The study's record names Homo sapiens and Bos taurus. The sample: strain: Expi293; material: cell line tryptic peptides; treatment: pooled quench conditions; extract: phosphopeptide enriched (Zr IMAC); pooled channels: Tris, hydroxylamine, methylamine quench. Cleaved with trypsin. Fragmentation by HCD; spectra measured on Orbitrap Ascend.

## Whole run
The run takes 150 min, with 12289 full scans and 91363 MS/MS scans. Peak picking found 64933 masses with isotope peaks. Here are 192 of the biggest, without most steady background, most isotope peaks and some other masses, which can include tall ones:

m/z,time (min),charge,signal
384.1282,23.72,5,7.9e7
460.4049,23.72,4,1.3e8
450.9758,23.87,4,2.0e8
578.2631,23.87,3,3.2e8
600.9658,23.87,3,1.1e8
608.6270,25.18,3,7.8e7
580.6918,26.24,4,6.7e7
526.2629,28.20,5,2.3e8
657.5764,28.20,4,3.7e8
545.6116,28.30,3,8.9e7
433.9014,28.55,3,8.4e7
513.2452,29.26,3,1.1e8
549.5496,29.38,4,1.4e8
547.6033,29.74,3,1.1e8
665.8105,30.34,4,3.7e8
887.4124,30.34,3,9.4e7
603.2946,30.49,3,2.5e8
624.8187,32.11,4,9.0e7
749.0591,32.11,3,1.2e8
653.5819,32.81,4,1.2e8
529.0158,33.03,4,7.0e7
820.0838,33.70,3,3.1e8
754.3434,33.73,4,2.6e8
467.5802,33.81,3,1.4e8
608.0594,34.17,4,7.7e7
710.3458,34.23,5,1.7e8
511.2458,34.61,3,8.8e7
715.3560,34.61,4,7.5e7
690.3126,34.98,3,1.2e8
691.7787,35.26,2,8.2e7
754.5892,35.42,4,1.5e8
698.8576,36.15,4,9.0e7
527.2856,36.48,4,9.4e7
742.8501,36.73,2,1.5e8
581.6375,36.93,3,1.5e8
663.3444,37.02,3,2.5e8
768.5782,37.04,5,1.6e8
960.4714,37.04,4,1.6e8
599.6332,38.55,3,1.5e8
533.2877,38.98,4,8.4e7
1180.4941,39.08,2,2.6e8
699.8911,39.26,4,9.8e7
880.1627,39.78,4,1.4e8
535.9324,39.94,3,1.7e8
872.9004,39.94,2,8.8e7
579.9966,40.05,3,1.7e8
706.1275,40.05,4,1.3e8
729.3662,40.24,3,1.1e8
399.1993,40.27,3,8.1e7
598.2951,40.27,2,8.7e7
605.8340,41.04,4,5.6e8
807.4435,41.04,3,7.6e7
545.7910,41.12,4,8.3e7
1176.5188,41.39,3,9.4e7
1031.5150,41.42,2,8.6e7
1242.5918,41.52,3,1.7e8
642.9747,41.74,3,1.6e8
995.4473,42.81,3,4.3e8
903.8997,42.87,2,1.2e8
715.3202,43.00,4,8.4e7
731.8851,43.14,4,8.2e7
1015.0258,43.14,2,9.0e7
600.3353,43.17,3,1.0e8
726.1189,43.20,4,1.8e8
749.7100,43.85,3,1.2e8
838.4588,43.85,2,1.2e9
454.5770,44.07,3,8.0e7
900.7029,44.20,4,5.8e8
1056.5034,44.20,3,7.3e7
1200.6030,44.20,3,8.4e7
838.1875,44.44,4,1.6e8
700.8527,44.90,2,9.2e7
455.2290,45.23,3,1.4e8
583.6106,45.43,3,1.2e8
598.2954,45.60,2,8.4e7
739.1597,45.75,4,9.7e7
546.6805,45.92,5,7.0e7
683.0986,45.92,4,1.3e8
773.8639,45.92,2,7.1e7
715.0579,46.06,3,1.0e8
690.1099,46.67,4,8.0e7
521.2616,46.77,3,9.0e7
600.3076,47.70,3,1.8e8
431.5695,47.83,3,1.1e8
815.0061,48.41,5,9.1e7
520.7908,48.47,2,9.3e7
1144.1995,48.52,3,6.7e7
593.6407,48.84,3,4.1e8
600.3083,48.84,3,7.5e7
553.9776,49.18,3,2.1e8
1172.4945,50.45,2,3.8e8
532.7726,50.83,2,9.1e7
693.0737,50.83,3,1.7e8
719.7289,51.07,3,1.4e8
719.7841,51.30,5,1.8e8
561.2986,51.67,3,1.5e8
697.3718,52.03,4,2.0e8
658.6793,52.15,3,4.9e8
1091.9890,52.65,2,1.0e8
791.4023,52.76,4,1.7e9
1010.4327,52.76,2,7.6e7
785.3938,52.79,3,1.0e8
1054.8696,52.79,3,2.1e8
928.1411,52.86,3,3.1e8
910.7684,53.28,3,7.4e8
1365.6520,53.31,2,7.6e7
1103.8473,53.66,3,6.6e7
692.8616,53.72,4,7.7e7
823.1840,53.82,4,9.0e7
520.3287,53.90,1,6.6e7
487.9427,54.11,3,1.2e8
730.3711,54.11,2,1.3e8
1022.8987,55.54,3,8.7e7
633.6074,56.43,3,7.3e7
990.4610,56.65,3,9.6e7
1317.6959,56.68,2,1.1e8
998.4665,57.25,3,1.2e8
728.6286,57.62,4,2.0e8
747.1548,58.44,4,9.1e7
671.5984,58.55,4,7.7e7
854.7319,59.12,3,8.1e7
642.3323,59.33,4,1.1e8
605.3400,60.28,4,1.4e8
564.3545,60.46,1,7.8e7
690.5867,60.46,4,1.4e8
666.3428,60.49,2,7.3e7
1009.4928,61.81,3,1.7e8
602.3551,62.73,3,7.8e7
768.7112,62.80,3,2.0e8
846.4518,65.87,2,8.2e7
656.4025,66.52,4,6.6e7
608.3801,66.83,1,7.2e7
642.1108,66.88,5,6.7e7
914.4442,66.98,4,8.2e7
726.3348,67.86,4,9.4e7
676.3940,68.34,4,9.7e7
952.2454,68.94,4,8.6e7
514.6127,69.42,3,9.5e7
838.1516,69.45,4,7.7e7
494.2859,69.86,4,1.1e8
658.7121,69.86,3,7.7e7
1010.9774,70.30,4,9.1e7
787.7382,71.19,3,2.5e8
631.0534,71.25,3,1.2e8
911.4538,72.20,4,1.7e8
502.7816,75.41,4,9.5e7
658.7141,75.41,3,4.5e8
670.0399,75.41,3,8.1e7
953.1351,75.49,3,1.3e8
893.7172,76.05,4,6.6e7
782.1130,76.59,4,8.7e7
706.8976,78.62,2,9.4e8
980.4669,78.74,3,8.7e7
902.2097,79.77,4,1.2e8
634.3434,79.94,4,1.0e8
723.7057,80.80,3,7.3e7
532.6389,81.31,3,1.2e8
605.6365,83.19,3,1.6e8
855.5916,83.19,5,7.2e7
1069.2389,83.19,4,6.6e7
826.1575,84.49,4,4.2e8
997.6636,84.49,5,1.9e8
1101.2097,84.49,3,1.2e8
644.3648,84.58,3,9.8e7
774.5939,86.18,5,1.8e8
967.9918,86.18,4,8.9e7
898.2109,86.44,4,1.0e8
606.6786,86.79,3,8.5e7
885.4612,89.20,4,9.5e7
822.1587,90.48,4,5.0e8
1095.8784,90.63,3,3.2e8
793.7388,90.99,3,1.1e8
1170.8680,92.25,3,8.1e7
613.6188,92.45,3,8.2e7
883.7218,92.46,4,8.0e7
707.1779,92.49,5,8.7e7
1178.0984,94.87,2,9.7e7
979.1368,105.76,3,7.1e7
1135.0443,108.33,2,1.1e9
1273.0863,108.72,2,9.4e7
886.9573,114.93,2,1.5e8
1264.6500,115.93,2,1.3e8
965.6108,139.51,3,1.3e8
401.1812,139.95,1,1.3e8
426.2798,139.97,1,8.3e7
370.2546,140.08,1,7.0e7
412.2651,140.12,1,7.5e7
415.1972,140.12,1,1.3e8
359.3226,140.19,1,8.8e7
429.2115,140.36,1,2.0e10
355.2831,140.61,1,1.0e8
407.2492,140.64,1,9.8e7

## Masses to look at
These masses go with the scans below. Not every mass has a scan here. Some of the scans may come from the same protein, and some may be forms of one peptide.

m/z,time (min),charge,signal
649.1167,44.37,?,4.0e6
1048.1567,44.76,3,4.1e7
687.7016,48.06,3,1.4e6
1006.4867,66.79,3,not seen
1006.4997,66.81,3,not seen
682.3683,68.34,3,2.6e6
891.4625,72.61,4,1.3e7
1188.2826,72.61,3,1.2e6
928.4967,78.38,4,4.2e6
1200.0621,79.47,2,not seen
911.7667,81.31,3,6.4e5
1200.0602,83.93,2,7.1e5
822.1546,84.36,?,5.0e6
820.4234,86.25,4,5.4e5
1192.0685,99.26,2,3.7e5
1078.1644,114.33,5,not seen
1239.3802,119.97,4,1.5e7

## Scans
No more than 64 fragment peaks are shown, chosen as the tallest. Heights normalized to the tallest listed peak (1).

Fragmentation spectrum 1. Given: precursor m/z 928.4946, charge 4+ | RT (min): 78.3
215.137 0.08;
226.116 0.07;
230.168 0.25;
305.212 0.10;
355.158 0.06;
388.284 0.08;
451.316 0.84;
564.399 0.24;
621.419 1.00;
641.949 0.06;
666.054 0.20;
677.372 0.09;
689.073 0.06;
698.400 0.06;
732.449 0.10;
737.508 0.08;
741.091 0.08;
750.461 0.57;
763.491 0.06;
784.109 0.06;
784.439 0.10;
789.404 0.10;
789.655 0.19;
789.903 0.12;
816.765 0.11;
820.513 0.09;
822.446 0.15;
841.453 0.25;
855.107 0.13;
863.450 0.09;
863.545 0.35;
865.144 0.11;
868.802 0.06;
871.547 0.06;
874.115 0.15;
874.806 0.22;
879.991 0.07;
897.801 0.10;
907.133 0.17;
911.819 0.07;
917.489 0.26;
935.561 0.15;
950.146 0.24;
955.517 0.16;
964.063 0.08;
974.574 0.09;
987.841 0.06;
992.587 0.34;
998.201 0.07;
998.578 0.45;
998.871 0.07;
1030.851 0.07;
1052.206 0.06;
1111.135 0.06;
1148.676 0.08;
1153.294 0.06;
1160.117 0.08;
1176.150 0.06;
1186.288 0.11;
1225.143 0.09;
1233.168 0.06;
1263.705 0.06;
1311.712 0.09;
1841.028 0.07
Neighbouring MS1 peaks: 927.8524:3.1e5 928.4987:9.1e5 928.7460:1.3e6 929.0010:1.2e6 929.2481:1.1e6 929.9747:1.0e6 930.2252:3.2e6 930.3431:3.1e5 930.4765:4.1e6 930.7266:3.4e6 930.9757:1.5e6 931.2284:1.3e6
Marked peaks: 451.316 = y1 +K(tmtpro) | 564.399 = y2 +L | 621.419 = y3 +G | 750.461 = y4 +E | 863.545 = y5 +L | 992.587 = y6 +E | 1148.676 = y8 +GV | 1263.705 = y9 +D | 737.508 = b1 +(tmtpro)-K(tmtpro) | 641.949 = b3++ +IK(tmtpro) | 763.491 = b5++ +NE | 820.513 = b6++ +N | 935.561 = b8++ +TE | 964.063 = b9++ +G | 1160.117 = b12++ +S(ph)PQ | 816.765 = b13+++ +E | 855.107 = b14+++ +D | 874.115 = b15+++ +G | 907.133 = b16+++ +V | 950.146 = b17+++ +E | 987.841 = b18+++ +L | 1030.851 = b19+++ +E | 732.449 = y4-H2O | 974.574 = y6-H2O | 998.578 = b10-H3PO4++ | 1111.135 = b12-H3PO4++ | 1233.168 = b14-H3PO4++ | 226.116 = int. PQ | 355.158 = int. PQE | 305.212 = whole tag
Interpretation: (tmtpro)-K(tmtpro)IK(tmtpro)NENTEGS(ph)PQEDGVELEGLK(tmtpro)
Posterior probability: 0.99

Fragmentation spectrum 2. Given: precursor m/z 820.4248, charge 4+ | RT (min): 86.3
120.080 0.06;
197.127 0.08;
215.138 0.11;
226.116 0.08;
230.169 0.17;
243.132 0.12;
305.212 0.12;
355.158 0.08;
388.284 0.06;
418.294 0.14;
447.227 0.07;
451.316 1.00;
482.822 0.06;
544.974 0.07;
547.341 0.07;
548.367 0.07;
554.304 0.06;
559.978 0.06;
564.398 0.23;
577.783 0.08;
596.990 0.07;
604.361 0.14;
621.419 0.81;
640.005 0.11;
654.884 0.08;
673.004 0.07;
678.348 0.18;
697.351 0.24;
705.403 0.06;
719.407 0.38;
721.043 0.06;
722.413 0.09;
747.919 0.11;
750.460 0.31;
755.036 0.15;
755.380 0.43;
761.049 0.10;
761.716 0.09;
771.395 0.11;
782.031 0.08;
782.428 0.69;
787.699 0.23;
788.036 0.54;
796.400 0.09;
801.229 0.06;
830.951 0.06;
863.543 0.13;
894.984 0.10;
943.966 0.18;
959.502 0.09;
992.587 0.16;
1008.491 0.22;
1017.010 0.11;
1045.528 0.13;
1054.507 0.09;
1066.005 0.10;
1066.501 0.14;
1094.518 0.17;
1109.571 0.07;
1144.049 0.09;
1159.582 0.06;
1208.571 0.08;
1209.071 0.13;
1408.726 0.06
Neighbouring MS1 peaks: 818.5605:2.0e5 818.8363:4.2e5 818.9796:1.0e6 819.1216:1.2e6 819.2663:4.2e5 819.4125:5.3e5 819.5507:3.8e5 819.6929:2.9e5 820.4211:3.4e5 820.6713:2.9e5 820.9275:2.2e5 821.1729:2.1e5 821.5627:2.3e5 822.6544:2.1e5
Against scan 1, the neutral mass is about 432.28 Da lighter. The peaks in common include scan 1's y1, y2, y3, y4, y5 and y6. Shifted by that mass, divided by the ion's charge: scan 1's b5++ to 547.341 (b4++ here), b6++ to 604.361 (b5++ here), b8++ to 719.407 (b7++ here), b9++ to 747.919 (b8++ here), b12++ to 943.966 (b11++ here).
Marked peaks: 451.316 = y1 +K(tmtpro) | 564.398 = y2 +L | 621.419 = y3 +G | 750.460 = y4 +E | 863.543 = y5 +L | 992.587 = y6 +E | 418.294 = b1 +(tmtpro)-I | 482.822 = b3++ +K(tmtpro)N | 547.341 = b4++ +E | 604.361 = b5++ +N | 654.884 = b6++ +T | 719.407 = b7++ +E | 747.919 = b8++ +G | 943.966 = b11++ +S(ph)PQ | 1008.491 = b12++ +E | 1066.005 = b13++ +D | 1094.518 = b14++ +G | 1144.049 = b15++ +V | 1208.571 = b16++ +E | 782.428 = b9-H3PO4++ | 830.951 = b10-H3PO4++ | 894.984 = b11-H3PO4++ | 959.502 = b12-H3PO4++ | 1017.010 = b13-H3PO4++ | 1045.528 = b14-H3PO4++ | 1159.582 = b16-H3PO4++ | 215.138 = int. EL-CO | 226.116 = int. PQ | 243.132 = int. EL | 355.158 = int. PQE | 305.212 = whole tag | 1066.501 = b13++ isotope | 1209.071 = b16++ isotope
Interpretation: (tmtpro)-IK(tmtpro)NENTEGS(ph)PQEDGVELEGLK(tmtpro)
Posterior probability: 0.99

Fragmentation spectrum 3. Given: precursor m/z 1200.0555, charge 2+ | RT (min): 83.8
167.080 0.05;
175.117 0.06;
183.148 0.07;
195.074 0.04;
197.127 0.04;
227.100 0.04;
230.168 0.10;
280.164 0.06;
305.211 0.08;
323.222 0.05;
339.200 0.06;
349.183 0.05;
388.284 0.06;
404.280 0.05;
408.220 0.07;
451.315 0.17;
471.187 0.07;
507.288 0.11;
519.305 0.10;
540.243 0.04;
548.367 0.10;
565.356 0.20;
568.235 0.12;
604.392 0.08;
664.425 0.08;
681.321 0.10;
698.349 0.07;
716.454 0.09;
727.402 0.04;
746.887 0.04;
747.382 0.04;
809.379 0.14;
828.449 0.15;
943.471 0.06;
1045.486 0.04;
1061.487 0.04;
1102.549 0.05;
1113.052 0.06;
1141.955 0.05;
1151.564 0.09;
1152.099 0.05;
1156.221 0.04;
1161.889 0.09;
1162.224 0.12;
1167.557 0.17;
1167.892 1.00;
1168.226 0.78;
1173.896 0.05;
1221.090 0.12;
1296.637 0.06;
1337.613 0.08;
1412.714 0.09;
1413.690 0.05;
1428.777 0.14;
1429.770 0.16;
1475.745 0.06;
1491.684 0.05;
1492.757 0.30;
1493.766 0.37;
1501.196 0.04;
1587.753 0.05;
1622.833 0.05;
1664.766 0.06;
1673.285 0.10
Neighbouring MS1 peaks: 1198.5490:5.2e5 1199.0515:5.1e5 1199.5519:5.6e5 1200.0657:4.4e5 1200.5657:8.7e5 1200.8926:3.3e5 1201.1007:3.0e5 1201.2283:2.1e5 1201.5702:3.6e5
Marked peaks: 451.315 = y1 +K(tmtpro) | 565.356 = y2 +N | 664.425 = y3 +V | 1296.637 = y8 | 1492.757 = y10 +PV | 746.887 = y10++ | 1475.745 = y10-NH3 | 471.187 = b4-H3PO4 | 568.235 = b5-H3PO4 | 681.321 = b6-H3PO4 | 809.379 = b7-H3PO4 | 305.211 = whole tag | 747.382 = y10++ isotope | 1493.766 = y10 isotope
Interpretation: (ac)-MEVS(ph)PLQPVNENM(ox)QVNK(tmtpro)
Posterior probability: 0.99

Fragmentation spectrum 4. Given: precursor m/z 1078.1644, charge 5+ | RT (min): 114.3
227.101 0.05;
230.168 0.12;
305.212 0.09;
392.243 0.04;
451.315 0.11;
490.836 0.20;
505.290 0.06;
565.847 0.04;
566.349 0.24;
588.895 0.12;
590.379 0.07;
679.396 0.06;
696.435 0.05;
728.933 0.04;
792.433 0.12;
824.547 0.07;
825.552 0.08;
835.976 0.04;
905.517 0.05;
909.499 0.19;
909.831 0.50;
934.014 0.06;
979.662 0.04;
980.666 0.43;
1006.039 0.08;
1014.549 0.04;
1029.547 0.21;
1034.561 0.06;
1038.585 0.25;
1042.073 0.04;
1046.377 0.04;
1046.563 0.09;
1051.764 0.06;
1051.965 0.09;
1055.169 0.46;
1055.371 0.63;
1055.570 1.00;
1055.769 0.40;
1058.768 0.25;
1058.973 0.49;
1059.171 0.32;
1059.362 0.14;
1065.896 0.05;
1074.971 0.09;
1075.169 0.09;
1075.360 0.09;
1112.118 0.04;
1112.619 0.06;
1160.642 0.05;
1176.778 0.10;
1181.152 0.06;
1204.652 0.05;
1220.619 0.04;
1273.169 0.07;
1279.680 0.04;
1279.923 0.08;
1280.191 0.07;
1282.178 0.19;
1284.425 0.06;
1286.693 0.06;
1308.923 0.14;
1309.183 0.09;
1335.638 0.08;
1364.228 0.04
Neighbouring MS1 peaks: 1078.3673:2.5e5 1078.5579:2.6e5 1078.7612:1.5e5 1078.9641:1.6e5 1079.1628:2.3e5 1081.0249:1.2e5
Marked peaks: 451.315 = y1 +K(tmtpro) | 980.666 = y3 +PK(tmtpro) | 490.836 = y3++ | 1176.778 = y5 +PV | 588.895 = y5++ | 696.435 = y7++ +TN | 1038.585 = y13++ | 1112.118 = y14++ +F | 909.499 = y19+++ | 392.243 = b1 +(tmtpro)-S | 590.379 = b3 +VV | 792.433 = b5 +SD | 905.517 = b6 +L | 1034.561 = b7 +E | 1220.619 = b9 +AD | 1335.638 = b10 +D | 934.014 = b12++ +VK(tmtpro) | 1006.039 = b14++ +GS | 1055.570 = b15++ +V | 1160.642 = b17++ +PL | 1046.563 = b15-H2O++ | 1282.178 = b20-H3PO4++ | 305.212 = whole tag | 909.831 = y19+++ isotope | 1112.619 = y14++ isotope
Interpretation: (tmtpro)-SVVSDLEADDVK(tmtpro)GSVPLSSS(ph)PPATHFPDETEITNPVPK(tmtpro)K(tmtpro)
Posterior probability: 0.65
Other contenders: (tmtpro)-SVVSDLEADDVK(tmtpro)GSVPLSS(ph)SPPATHFPDETEITNPVPK(tmtpro)K(tmtpro), probability 0.10; (tmtpro)-SVVSDLEADDVK(tmtpro)GSVPLS(ph)SSPPATHFPDETEITNPVPK(tmtpro)K(tmtpro), probability 0.10

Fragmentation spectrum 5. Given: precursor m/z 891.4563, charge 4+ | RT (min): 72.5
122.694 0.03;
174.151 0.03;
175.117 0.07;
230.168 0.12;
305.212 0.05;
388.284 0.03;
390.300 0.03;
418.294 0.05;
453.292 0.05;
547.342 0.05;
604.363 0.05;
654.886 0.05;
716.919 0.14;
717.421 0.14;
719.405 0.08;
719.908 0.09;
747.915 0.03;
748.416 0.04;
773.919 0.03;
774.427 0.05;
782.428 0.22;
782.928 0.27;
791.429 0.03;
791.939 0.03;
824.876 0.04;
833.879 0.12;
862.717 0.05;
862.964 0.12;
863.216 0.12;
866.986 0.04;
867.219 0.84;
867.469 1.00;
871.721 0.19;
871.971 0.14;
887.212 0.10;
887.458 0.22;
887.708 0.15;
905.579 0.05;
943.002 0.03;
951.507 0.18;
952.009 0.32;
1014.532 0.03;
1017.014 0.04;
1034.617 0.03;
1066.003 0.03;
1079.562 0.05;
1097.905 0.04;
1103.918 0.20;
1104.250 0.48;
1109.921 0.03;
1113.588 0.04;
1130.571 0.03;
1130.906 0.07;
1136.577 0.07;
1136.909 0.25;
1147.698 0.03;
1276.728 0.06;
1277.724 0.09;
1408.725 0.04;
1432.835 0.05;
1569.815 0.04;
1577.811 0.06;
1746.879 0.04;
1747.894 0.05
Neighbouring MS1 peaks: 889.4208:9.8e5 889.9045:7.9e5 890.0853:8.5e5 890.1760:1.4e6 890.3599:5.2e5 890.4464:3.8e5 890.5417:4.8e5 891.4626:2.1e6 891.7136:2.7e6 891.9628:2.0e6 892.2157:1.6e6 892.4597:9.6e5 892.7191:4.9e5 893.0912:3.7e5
Compared with scan 2, the neutral mass is about 284.13 Da heavier. Shared peaks include scan 2's b1, b4++, b5++, b6++, b7++, b8++ and b13++.
Marked peaks: 175.117 = y1 +R | 905.579 = y5 | 453.292 = y5++ | 1034.617 = y6 +E | 1147.698 = y7 +L | 1432.835 = y10 +GVE | 716.919 = y10++ | 774.427 = y11++ +D | 951.507 = y14++ +PQE | 418.294 = b1 +(tmtpro)-I | 547.342 = b4++ +K(tmtpro)NE | 604.363 = b5++ +N | 654.886 = b6++ +T | 719.405 = b7++ +E | 747.915 = b8++ +G | 1066.003 = b13++ | 943.002 = y14-NH3++ | 1014.532 = y16-H3PO4++ | 782.428 = b9-H3PO4++ | 1017.014 = b13-H3PO4++ | 390.300 = a1 | 887.212 = p-NH3++++ | 305.212 = whole tag | 717.421 = y10++ isotope | 719.908 = b7++ isotope | 748.416 = b8++ isotope | 782.928 = b9-H3PO4++ isotope | 887.458 = p-NH3++++ isotope | 887.708 = p-NH3++++ 2nd isotope | 952.009 = y14++ isotope
Interpretation: (tmtpro)-IK(tmtpro)NENTEGS(ph)PQEDGVELEGLK(tmtpro)QR
Posterior probability: 0.99

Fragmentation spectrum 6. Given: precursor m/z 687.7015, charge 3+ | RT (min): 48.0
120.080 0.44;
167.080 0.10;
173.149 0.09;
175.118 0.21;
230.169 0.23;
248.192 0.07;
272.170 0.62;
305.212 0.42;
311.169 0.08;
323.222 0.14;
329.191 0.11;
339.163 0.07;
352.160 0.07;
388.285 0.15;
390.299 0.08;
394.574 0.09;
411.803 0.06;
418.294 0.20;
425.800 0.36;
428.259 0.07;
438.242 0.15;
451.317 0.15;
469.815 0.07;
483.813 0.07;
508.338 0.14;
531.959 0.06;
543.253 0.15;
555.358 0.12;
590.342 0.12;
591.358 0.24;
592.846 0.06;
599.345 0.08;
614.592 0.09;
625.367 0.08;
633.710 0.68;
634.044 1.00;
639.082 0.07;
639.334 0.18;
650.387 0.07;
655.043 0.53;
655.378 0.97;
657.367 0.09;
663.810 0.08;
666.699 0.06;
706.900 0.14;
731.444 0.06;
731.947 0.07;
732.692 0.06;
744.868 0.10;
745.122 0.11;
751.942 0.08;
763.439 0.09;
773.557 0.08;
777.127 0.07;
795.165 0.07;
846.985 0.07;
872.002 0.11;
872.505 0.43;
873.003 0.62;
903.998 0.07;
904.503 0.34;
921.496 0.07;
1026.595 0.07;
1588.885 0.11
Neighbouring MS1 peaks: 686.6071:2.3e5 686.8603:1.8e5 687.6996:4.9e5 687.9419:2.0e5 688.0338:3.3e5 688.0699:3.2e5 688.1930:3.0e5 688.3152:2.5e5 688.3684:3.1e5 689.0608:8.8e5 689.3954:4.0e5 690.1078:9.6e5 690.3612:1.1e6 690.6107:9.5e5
Marked peaks: 175.118 = y1 +R | 272.170 = y2 +P | 483.813 = b3++ +(tmtpro)-K(tmtpro)TQ | 592.846 = b5++ +M(ox)A | 657.367 = b6++ +E | 706.900 = b7++ +V | 763.439 = b8++ +L | 438.242 = y4-H3PO4 | 650.387 = y6-H3PO4 | 655.043 = p-H3PO4+++ | 305.212 = whole tag | 655.378 = p-H3PO4+++ isotope
Interpretation: (tmtpro)-K(tmtpro)TQM(ox)AEVLPS(ph)PR
Posterior probability: 0.99

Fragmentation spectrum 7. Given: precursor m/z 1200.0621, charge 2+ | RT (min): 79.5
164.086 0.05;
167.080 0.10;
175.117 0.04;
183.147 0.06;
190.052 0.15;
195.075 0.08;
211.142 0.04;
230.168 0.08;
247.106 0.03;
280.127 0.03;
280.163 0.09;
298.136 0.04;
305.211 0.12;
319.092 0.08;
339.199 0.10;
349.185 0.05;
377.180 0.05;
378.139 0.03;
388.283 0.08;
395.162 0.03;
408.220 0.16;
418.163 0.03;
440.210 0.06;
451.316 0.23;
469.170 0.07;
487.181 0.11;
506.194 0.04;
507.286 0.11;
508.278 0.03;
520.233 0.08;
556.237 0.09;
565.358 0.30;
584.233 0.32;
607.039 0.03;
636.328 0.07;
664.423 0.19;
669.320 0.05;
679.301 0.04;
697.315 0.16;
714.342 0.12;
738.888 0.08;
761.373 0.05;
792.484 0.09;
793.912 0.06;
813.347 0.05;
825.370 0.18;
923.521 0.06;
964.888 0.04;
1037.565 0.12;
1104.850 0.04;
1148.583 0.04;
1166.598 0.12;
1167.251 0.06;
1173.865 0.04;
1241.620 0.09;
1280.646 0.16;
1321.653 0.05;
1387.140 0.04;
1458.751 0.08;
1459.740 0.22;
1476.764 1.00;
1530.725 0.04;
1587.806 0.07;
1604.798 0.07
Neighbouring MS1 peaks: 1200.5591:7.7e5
Same precursor as scan 3, but 4 min earlier. A modification may sit on another residue here, which would move the fragments between the two sites. Recurring here: scan 3's y1, y2 and y3.
Marked peaks: 451.316 = y1 +K(tmtpro) | 565.358 = y2 +N | 664.423 = y3 +V | 792.484 = y4 +Q | 923.521 = y5 +M | 1037.565 = y6 +N | 1166.598 = y7 +E | 1280.646 = y8 +N | 1476.764 = y10 +PV | 738.888 = y10++ | 190.052 = b1 +(ac)-M(ox) | 319.092 = b2 +E | 418.163 = b3 +V | 1148.583 = y7-H2O | 1458.751 = y10-H2O | 1459.740 = y10-NH3 | 1587.806 = y11-NH3 | 793.912 = y11-H2O++ | 487.181 = b4-H3PO4 | 584.233 = b5-H3PO4 | 697.315 = b6-H3PO4 | 825.370 = b7-H3PO4 | 183.147 = int. PL-CO | 211.142 = int. PL | 339.199 = int. PLQ | 378.139 = int. S(ph)PL | 440.210 = int. PVNE | 506.194 = int. S(ph)PLQ | 305.211 = whole tag
Interpretation: (ac)-M(ox)EVS(ph)PLQPVNENMQVNK(tmtpro)
Posterior probability: 0.99

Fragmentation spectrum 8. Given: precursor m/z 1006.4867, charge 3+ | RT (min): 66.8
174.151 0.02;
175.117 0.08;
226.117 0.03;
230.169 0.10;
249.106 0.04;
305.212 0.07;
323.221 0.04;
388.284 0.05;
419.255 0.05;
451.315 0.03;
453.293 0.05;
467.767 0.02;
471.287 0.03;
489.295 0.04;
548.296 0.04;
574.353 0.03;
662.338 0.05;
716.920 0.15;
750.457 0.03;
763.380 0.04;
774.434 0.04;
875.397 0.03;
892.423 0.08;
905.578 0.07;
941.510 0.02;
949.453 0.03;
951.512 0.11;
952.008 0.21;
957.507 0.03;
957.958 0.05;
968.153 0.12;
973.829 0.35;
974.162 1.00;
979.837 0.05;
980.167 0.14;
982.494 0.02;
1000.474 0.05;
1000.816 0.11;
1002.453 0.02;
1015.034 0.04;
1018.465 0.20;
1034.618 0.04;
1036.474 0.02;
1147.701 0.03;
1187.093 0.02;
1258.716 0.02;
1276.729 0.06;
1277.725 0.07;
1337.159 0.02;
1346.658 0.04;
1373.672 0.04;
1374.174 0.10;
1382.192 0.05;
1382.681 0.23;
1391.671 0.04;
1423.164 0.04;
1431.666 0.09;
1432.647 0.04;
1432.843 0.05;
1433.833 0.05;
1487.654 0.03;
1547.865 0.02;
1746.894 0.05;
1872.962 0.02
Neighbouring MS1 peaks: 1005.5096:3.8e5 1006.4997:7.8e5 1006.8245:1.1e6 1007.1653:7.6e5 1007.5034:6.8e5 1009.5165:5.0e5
Against scan 5, the neutral mass is about 545.36 Da lighter. Recurring here: scan 5's y5, y5++, y6, y7, y10, y10++, y11++ and y14++.
Marked peaks: 175.117 = y1 +R | 905.578 = y5 | 453.293 = y5++ | 1034.618 = y6 +E | 1147.701 = y7 +L | 574.353 = y7++ | 1432.843 = y10 +GVE | 716.920 = y10++ | 1547.865 = y11 +D | 774.434 = y11++ | 951.512 = y14++ +PQE | 419.255 = b1 +(tmtpro)-N | 548.296 = b2 +E | 662.338 = b3 +N | 763.380 = b4 +T | 892.423 = b5 +E | 949.453 = b6 +G | 875.397 = b5-NH3 | 1018.465 = b7-H3PO4 | 1487.654 = b11-H3PO4 | 973.829 = p-H3PO4+++ | 1000.474 = p-H2O+++ | 1000.816 = p-NH3+++ | 305.212 = whole tag | 952.008 = y14++ isotope | 974.162 = p-H3PO4+++ isotope
Interpretation: (tmtpro)-NENTEGS(ph)PQEDGVELEGLK(tmtpro)QR
Posterior probability: 0.99

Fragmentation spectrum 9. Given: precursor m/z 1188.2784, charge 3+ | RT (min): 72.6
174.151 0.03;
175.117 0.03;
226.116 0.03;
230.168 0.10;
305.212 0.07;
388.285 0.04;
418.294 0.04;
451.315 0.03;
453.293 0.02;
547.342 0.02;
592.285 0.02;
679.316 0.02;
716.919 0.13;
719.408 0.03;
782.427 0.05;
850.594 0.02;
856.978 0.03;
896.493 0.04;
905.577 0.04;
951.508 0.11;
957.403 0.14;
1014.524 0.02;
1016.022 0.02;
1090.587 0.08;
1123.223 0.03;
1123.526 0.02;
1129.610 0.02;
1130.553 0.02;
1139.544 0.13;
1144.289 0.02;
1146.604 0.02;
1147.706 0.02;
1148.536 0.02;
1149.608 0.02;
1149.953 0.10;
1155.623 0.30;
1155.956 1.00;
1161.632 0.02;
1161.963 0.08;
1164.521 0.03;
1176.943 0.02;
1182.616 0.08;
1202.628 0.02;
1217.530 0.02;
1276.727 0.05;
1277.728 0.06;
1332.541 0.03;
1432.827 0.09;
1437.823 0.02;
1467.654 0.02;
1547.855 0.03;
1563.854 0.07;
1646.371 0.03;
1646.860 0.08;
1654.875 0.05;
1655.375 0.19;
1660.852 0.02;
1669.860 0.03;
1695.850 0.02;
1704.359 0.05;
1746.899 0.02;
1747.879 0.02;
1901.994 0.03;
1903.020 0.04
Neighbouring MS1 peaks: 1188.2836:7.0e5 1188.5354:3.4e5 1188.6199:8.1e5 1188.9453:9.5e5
Same neutral mass as scan 5, at another charge and at about the same time. Shared peaks include scan 5's b7++, y1, y5, y5++, y7, y10, y10++ and y14++.
Marked peaks: 175.117 = y1 +R | 905.577 = y5 | 453.293 = y5++ | 1147.706 = y7 +LE | 1432.827 = y10 +GVE | 716.919 = y10++ | 1547.855 = y11 +D | 1901.994 = y14 +PQE | 951.508 = y14++ | 418.294 = b1 +(tmtpro)-I | 850.594 = b2 +K(tmtpro) | 547.342 = b4++ +NE | 719.408 = b7++ +NTE | 1014.524 = y16-H3PO4++ | 1563.854 = b9-H3PO4 | 782.427 = b9-H3PO4++ | 1155.623 = p-H3PO4+++ | 305.212 = whole tag | 1155.956 = p-H3PO4+++ isotope
Interpretation: (tmtpro)-IK(tmtpro)NENTEGS(ph)PQEDGVELEGLK(tmtpro)QR
Posterior probability: 0.90

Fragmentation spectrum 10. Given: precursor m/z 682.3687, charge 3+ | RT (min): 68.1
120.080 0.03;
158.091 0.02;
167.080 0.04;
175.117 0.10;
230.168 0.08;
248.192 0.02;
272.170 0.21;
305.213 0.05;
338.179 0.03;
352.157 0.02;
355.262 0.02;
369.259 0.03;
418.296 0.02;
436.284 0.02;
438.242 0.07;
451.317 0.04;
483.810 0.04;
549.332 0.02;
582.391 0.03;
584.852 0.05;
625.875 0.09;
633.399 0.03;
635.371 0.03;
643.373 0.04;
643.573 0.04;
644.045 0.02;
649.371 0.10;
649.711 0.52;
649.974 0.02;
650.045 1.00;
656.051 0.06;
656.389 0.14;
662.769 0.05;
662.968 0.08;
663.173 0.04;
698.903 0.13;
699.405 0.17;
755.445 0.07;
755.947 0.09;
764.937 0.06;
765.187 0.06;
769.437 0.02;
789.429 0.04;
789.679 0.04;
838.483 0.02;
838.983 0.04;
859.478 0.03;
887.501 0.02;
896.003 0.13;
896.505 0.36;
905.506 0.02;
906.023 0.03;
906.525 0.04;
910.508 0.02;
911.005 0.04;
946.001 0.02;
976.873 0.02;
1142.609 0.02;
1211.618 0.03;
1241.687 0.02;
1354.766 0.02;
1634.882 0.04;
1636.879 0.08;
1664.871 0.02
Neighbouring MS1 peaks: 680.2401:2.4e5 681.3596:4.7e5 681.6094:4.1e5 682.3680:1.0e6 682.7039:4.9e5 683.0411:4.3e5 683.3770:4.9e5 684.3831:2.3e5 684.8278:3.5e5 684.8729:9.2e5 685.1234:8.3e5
Relative to scan 6, this peptide measures about 16.00 Da lighter. Shared peaks include scan 6's b3++, y1 and y2. Moved by the same mass, divided by the ion's charge: that scan's b5++ to 584.852, b6++ to 649.371, b7++ to 698.903, b8++ to 755.445.
Marked peaks: 175.117 = y1 +R | 272.170 = y2 +P | 369.259 = b1++ +(tmtpro)-K(tmtpro) | 483.810 = b3++ +TQ | 549.332 = b4++ +M | 584.852 = b5++ +A | 649.371 = b6++ +E | 698.903 = b7++ +V | 755.445 = b8++ +L | 158.091 = y1-NH3 | 438.242 = y4-H3PO4 | 838.483 = b10-H3PO4++ | 649.711 = p-H3PO4+++ | 305.213 = whole tag | 650.045 = p-H3PO4+++ isotope | 699.405 = b7++ isotope | 755.947 = b8++ isotope | 838.983 = b10-H3PO4++ isotope
Interpretation: (tmtpro)-K(tmtpro)TQMAEVLPS(ph)PR
Posterior probability: 0.99

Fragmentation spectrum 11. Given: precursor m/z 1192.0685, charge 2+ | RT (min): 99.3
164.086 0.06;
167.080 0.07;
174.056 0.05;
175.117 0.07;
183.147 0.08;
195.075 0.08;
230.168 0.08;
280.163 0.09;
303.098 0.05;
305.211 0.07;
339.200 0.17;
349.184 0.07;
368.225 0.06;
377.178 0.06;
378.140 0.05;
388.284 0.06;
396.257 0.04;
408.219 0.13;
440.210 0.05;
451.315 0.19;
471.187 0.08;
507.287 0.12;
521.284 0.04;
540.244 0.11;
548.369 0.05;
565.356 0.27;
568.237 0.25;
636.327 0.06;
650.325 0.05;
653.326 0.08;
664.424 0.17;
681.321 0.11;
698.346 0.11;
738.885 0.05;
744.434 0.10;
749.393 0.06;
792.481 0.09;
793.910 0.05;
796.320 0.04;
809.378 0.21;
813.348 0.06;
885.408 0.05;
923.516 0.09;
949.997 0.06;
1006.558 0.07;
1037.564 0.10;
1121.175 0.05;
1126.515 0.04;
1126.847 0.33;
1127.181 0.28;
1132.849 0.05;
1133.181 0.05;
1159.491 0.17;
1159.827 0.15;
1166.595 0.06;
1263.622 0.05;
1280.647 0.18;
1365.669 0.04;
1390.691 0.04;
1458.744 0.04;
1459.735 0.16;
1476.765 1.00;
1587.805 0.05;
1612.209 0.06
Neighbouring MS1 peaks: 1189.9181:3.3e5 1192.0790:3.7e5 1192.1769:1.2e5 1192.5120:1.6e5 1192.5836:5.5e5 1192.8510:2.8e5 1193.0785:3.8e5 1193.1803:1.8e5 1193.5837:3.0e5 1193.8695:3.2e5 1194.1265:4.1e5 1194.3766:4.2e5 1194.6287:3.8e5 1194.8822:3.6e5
Compared with scan 3, the neutral mass is about 15.97 Da lighter. The peaks in common include that scan's y1, y2 and y3. Moved by the same mass, divided by the ion's charge: scan 3's y8 to 1280.647, y10 to 1476.765, y10++ to 738.885.
Marked peaks: 451.315 = y1 +K(tmtpro) | 565.356 = y2 +N | 664.424 = y3 +V | 792.481 = y4 +Q | 923.516 = y5 +M | 1037.564 = y6 +N | 1166.595 = y7 +E | 1280.647 = y8 +N | 1476.765 = y10 +PV | 738.885 = y10++ | 174.056 = b1 +(ac)-M | 303.098 = b2 +E | 1263.622 = y8-NH3 | 1458.744 = y10-H2O | 1459.735 = y10-NH3 | 1587.805 = y11-NH3 | 793.910 = y11-H2O++ | 471.187 = b4-H3PO4 | 568.237 = b5-H3PO4 | 681.321 = b6-H3PO4 | 809.378 = b7-H3PO4 | 339.200 = int. PLQ | 378.140 = int. S(ph)PL | 440.210 = int. PVNE | 305.211 = whole tag
Interpretation: (ac)-MEVS(ph)PLQPVNENMQVNK(tmtpro)
Posterior probability: 0.99

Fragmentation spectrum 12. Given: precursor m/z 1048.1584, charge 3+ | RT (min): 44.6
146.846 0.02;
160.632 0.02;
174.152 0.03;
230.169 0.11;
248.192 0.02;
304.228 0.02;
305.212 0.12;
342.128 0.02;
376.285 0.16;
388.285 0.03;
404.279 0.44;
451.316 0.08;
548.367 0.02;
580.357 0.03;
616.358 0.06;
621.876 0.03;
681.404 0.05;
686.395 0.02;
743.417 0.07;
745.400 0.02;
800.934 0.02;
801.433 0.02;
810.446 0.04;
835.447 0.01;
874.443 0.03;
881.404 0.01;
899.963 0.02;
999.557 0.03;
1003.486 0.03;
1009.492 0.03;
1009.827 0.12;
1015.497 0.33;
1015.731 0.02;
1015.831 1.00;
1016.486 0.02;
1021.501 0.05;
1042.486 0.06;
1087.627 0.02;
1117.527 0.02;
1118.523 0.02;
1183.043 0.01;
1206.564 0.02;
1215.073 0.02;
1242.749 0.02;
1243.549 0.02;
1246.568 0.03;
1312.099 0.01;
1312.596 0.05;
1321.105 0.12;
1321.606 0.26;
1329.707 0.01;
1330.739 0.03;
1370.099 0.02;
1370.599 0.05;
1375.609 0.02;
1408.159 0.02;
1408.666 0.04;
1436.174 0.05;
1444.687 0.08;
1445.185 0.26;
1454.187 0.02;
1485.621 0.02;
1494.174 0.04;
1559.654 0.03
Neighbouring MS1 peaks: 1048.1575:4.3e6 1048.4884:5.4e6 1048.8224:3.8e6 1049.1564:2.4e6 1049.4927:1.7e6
Marked peaks: 451.316 = y1 +K(tmtpro) | 580.357 = y2 +E | 681.404 = y3 +T | 810.446 = y4 +E | 1242.749 = y5 +K(tmtpro) | 621.876 = y5++ | 686.395 = y6++ +E | 743.417 = y7++ +N | 800.934 = y8++ +D | 1370.099 = y17++ | 404.279 = b1 +(tmtpro)-V | 616.358 = b3 +PD | 745.400 = b4 +E | 874.443 = b5 +E | 1003.486 = b6 +E | 1117.527 = b7 +N | 1246.568 = b8 +E | 1375.609 = b9 +E | 835.447 = y9-H3PO4++ | 899.963 = y10-H3PO4++ | 1021.501 = y12-H3PO4++ | 1215.073 = y15-H3PO4++ | 1321.105 = y17-H3PO4++ | 1559.654 = b11-H3PO4 | 376.285 = a1 | 1015.497 = p-H3PO4+++ | 1042.486 = p-NH3+++ | 342.128 = int. PDE | 305.212 = whole tag | 801.433 = y8++ isotope | 1015.831 = p-H3PO4+++ isotope | 1118.523 = b7 isotope | 1321.606 = y17-H3PO4++ isotope | 1370.599 = y17++ isotope
Interpretation: (tmtpro)-VPDEEENEES(ph)DNEK(tmtpro)ETEK(tmtpro)
Posterior probability: 0.99

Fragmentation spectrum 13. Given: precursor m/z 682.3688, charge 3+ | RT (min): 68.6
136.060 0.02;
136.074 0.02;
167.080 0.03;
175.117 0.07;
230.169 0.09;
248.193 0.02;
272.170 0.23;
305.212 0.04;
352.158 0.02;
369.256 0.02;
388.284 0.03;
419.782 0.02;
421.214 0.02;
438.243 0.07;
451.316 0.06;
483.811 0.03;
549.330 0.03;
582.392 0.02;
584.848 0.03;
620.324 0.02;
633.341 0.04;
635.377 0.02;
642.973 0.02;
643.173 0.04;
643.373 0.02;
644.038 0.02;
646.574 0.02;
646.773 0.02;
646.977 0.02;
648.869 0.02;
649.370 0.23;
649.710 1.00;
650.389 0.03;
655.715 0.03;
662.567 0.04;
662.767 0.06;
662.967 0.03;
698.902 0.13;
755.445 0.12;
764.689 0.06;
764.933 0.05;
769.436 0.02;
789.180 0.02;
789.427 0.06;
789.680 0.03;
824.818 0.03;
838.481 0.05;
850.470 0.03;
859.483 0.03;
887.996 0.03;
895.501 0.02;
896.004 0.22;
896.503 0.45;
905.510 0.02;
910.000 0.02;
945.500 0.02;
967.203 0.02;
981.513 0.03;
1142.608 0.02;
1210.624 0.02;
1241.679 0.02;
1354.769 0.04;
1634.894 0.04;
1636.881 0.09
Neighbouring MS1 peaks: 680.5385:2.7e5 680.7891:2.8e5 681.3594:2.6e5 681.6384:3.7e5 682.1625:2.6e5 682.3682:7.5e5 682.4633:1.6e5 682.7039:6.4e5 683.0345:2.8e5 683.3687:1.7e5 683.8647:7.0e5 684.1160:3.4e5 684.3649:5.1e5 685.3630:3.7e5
Same precursor as scan 10 and at about the same time. Recurring here: scan 10's b3++, b4++, b5++, b6++, b7++, b8++, y1 and y2.
Marked peaks: 175.117 = y1 +R | 272.170 = y2 +P | 369.256 = b1++ +(tmtpro)-K(tmtpro) | 419.782 = b2++ +T | 483.811 = b3++ +Q | 549.330 = b4++ +M | 584.848 = b5++ +A | 649.370 = b6++ +E | 698.902 = b7++ +V | 755.445 = b8++ +L | 438.243 = y4-H3PO4 | 650.389 = y6-H3PO4 | 850.470 = y8-H3PO4 | 981.513 = y9-H3PO4 | 1210.624 = y11-H3PO4 | 838.481 = b10-H3PO4++ | 649.710 = p-H3PO4+++ | 305.212 = whole tag
Interpretation: (tmtpro)-K(tmtpro)TQMAEVLPS(ph)PR
Posterior probability: 0.99

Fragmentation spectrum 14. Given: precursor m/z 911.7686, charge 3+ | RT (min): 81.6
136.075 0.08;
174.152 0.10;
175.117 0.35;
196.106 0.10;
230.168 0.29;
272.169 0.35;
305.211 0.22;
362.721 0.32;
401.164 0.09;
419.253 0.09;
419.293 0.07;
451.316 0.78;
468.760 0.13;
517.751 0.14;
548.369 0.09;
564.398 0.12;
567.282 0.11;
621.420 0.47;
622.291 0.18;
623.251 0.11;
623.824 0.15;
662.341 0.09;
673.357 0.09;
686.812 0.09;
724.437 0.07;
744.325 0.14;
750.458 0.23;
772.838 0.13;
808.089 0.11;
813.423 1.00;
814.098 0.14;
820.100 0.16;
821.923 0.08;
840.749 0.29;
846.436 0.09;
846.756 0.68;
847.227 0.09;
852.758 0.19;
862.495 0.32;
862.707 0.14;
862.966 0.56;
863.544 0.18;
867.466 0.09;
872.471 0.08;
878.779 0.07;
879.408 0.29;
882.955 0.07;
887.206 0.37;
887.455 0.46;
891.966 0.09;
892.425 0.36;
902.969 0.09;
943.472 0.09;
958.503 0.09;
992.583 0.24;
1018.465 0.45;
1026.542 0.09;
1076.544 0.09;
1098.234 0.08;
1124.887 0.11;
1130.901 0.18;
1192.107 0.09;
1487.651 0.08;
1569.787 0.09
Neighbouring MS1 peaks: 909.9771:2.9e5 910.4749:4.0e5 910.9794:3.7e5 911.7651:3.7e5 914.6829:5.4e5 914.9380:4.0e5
Compared with scan 8, the neutral mass is about 284.15 Da lighter. Shared peaks include scan 8's b1, b3 and b5. Shifted by that mass: scan 8's y5 to 621.420 (y3 here), y6 to 750.458 (y4 here), y7 to 863.544 (y5 here).
Marked peaks: 451.316 = y1 +K(tmtpro) | 564.398 = y2 +L | 621.420 = y3 +G | 750.458 = y4 +E | 863.544 = y5 +L | 992.583 = y6 +E | 419.253 = b1 +(tmtpro)-N | 662.341 = b3 +EN | 892.425 = b5 +TE | 1018.465 = b7-H3PO4 | 1487.651 = b11-H3PO4 | 401.164 = int. EDGV | 305.211 = whole tag
Interpretation: (tmtpro)-NENTEGS(ph)PQEDGVELEGLK(tmtpro)
Posterior probability: 0.99

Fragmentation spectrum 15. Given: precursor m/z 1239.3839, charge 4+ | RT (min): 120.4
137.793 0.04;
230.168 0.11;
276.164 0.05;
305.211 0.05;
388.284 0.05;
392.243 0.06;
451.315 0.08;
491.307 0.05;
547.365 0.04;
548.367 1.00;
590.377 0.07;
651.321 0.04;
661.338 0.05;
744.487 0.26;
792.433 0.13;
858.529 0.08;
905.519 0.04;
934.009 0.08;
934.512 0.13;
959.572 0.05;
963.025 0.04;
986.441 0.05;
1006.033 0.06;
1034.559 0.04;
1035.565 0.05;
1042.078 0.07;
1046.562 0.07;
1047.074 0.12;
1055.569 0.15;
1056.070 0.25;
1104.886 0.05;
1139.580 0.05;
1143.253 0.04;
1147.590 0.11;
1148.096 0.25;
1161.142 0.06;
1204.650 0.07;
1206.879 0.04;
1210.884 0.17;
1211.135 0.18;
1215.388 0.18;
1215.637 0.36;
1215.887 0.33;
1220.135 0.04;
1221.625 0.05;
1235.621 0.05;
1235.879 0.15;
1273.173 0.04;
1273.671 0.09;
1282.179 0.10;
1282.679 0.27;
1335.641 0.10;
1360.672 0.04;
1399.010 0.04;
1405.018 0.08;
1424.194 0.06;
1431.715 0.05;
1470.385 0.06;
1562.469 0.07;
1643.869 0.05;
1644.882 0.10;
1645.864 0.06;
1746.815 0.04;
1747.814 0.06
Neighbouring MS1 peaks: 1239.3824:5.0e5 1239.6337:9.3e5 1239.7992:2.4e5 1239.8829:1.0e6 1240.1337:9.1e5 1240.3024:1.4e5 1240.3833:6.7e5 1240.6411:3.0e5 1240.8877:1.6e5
Marked peaks: 451.315 = y1 +K(tmtpro) | 548.367 = y2 +P | 744.487 = y4 +PV | 858.529 = y5 +N | 959.572 = y6 +T | 1643.869 = y12 | 1147.590 = y18++ | 392.243 = b1 +(tmtpro)-S | 491.307 = b2 +V | 590.377 = b3 +V | 792.433 = b5 +SD | 905.519 = b6 +L | 1034.559 = b7 +E | 1335.641 = b10 +ADD | 934.009 = b12++ +VK(tmtpro) | 1006.033 = b14++ +GS | 1055.569 = b15++ +V | 1046.562 = b15-H2O++ | 1282.179 = b20-H3PO4++ | 651.321 = int. PPATHF | 305.211 = whole tag | 934.512 = b12++ isotope | 1035.565 = b7 isotope | 1056.070 = b15++ isotope | 1148.096 = y18++ isotope | 1282.679 = b20-H3PO4++ isotope
Interpretation: (tmtpro)-SVVSDLEADDVK(tmtpro)GSVPLSSS(ph)PPATHFPDETEITNPVPK(tmtpro)
Posterior probability: 0.65
Other contenders: (tmtpro)-SVVSDLEADDVK(tmtpro)GSVPLS(ph)SSPPATHFPDETEITNPVPK(tmtpro), probability 0.15; (tmtpro)-SVVSDLEADDVK(tmtpro)GSVPLSS(ph)SPPATHFPDETEITNPVPK(tmtpro), probability 0.10

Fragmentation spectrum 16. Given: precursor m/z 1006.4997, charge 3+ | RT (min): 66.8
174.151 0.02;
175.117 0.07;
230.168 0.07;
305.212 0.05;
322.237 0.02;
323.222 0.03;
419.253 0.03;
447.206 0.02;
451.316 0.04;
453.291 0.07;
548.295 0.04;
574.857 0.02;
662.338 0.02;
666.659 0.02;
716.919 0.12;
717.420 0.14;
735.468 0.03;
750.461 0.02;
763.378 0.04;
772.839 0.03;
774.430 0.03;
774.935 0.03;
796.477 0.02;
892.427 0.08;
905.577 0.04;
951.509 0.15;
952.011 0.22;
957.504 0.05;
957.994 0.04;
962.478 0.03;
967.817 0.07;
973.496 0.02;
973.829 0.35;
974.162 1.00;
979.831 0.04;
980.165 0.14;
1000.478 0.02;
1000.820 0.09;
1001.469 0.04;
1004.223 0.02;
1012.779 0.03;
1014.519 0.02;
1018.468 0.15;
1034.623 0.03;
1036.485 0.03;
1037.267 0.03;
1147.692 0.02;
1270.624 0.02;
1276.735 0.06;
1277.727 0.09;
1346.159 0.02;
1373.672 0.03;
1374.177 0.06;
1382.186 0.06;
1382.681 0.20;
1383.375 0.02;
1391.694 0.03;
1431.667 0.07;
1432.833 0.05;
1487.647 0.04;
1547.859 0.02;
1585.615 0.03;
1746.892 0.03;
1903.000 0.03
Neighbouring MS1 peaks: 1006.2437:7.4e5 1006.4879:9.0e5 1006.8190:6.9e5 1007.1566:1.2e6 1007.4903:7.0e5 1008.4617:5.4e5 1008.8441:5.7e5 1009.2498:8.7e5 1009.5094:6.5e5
Same precursor as scan 8 and at about the same time. Shared peaks include that scan's y5++, y6, y7, y10, y10++, y11, y11++ and y14++.
Marked peaks: 175.117 = y1 +R | 735.468 = y3 +K(tmtpro)Q | 905.577 = y5 +GL | 453.291 = y5++ | 1034.623 = y6 +E | 1147.692 = y7 +L | 1276.735 = y8 +E | 1432.833 = y10 +GV | 716.919 = y10++ | 1547.859 = y11 +D | 774.430 = y11++ | 951.509 = y14++ +PQE | 419.253 = b1 +(tmtpro)-N | 548.295 = b2 +E | 662.338 = b3 +N | 763.378 = b4 +T | 892.427 = b5 +E | 1585.615 = b11 | 1014.519 = y16-H3PO4++ | 1018.468 = b7-H3PO4 | 1487.647 = b11-H3PO4 | 973.829 = p-H3PO4+++ | 1000.478 = p-H2O+++ | 1000.820 = p-NH3+++ | 305.212 = whole tag | 717.420 = y10++ isotope | 774.935 = y11++ isotope | 952.011 = y14++ isotope | 974.162 = p-H3PO4+++ isotope
Interpretation: (tmtpro)-NENTEGS(ph)PQEDGVELEGLK(tmtpro)QR
Posterior probability: 0.90

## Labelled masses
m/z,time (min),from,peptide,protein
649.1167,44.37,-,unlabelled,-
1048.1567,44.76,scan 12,(tmtpro)-VPDEEENEES(ph)DNEK(tmtpro)ETEK(tmtpro),TOP2A
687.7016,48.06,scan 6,(tmtpro)-K(tmtpro)TQM(ox)AEVLPS(ph)PR,TOP2A
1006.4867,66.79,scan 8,(tmtpro)-NENTEGS(ph)PQEDGVELEGLK(tmtpro)QR,TOP2A
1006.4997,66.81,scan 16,(tmtpro)-NENTEGS(ph)PQEDGVELEGLK(tmtpro)QR,TOP2A
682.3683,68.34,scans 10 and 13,(tmtpro)-K(tmtpro)TQMAEVLPS(ph)PR,TOP2A
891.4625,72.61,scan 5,(tmtpro)-IK(tmtpro)NENTEGS(ph)PQEDGVELEGLK(tmtpro)QR,TOP2A
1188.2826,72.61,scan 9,(tmtpro)-IK(tmtpro)NENTEGS(ph)PQEDGVELEGLK(tmtpro)QR,TOP2A
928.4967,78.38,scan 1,(tmtpro)-K(tmtpro)IK(tmtpro)NENTEGS(ph)PQEDGVELEGLK(tmtpro),TOP2A
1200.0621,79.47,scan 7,(ac)-M(ox)EVS(ph)PLQPVNENMQVNK(tmtpro),TOP2A
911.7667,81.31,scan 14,(tmtpro)-NENTEGS(ph)PQEDGVELEGLK(tmtpro),TOP2A
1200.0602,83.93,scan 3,(ac)-MEVS(ph)PLQPVNENM(ox)QVNK(tmtpro),TOP2A
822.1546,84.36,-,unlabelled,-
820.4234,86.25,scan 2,(tmtpro)-IK(tmtpro)NENTEGS(ph)PQEDGVELEGLK(tmtpro),TOP2A
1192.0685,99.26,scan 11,(ac)-MEVS(ph)PLQPVNENMQVNK(tmtpro),TOP2A
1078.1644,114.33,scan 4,(tmtpro)-SVVSDLEADDVK(tmtpro)GSVPLSSS(ph)PPATHFPDETEITNPVPK(tmtpro)K(tmtpro) (site uncertain),TOP2A
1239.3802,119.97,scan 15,(tmtpro)-SVVSDLEADDVK(tmtpro)GSVPLSSS(ph)PPATHFPDETEITNPVPK(tmtpro) (site uncertain),TOP2A

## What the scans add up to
- Scans 1, 2, 3, 4, 5, 6, 7, 8, 9, 10, 11, 12, 13, 14, 15 and 16: 10 peptides of DNA topoisomerase 2-alpha (TOP2A, P11388). These scans cover residues 1-17, 1097-1114, 1204-1215, 1238-1261 and 1374-1412 of its 1531 residues.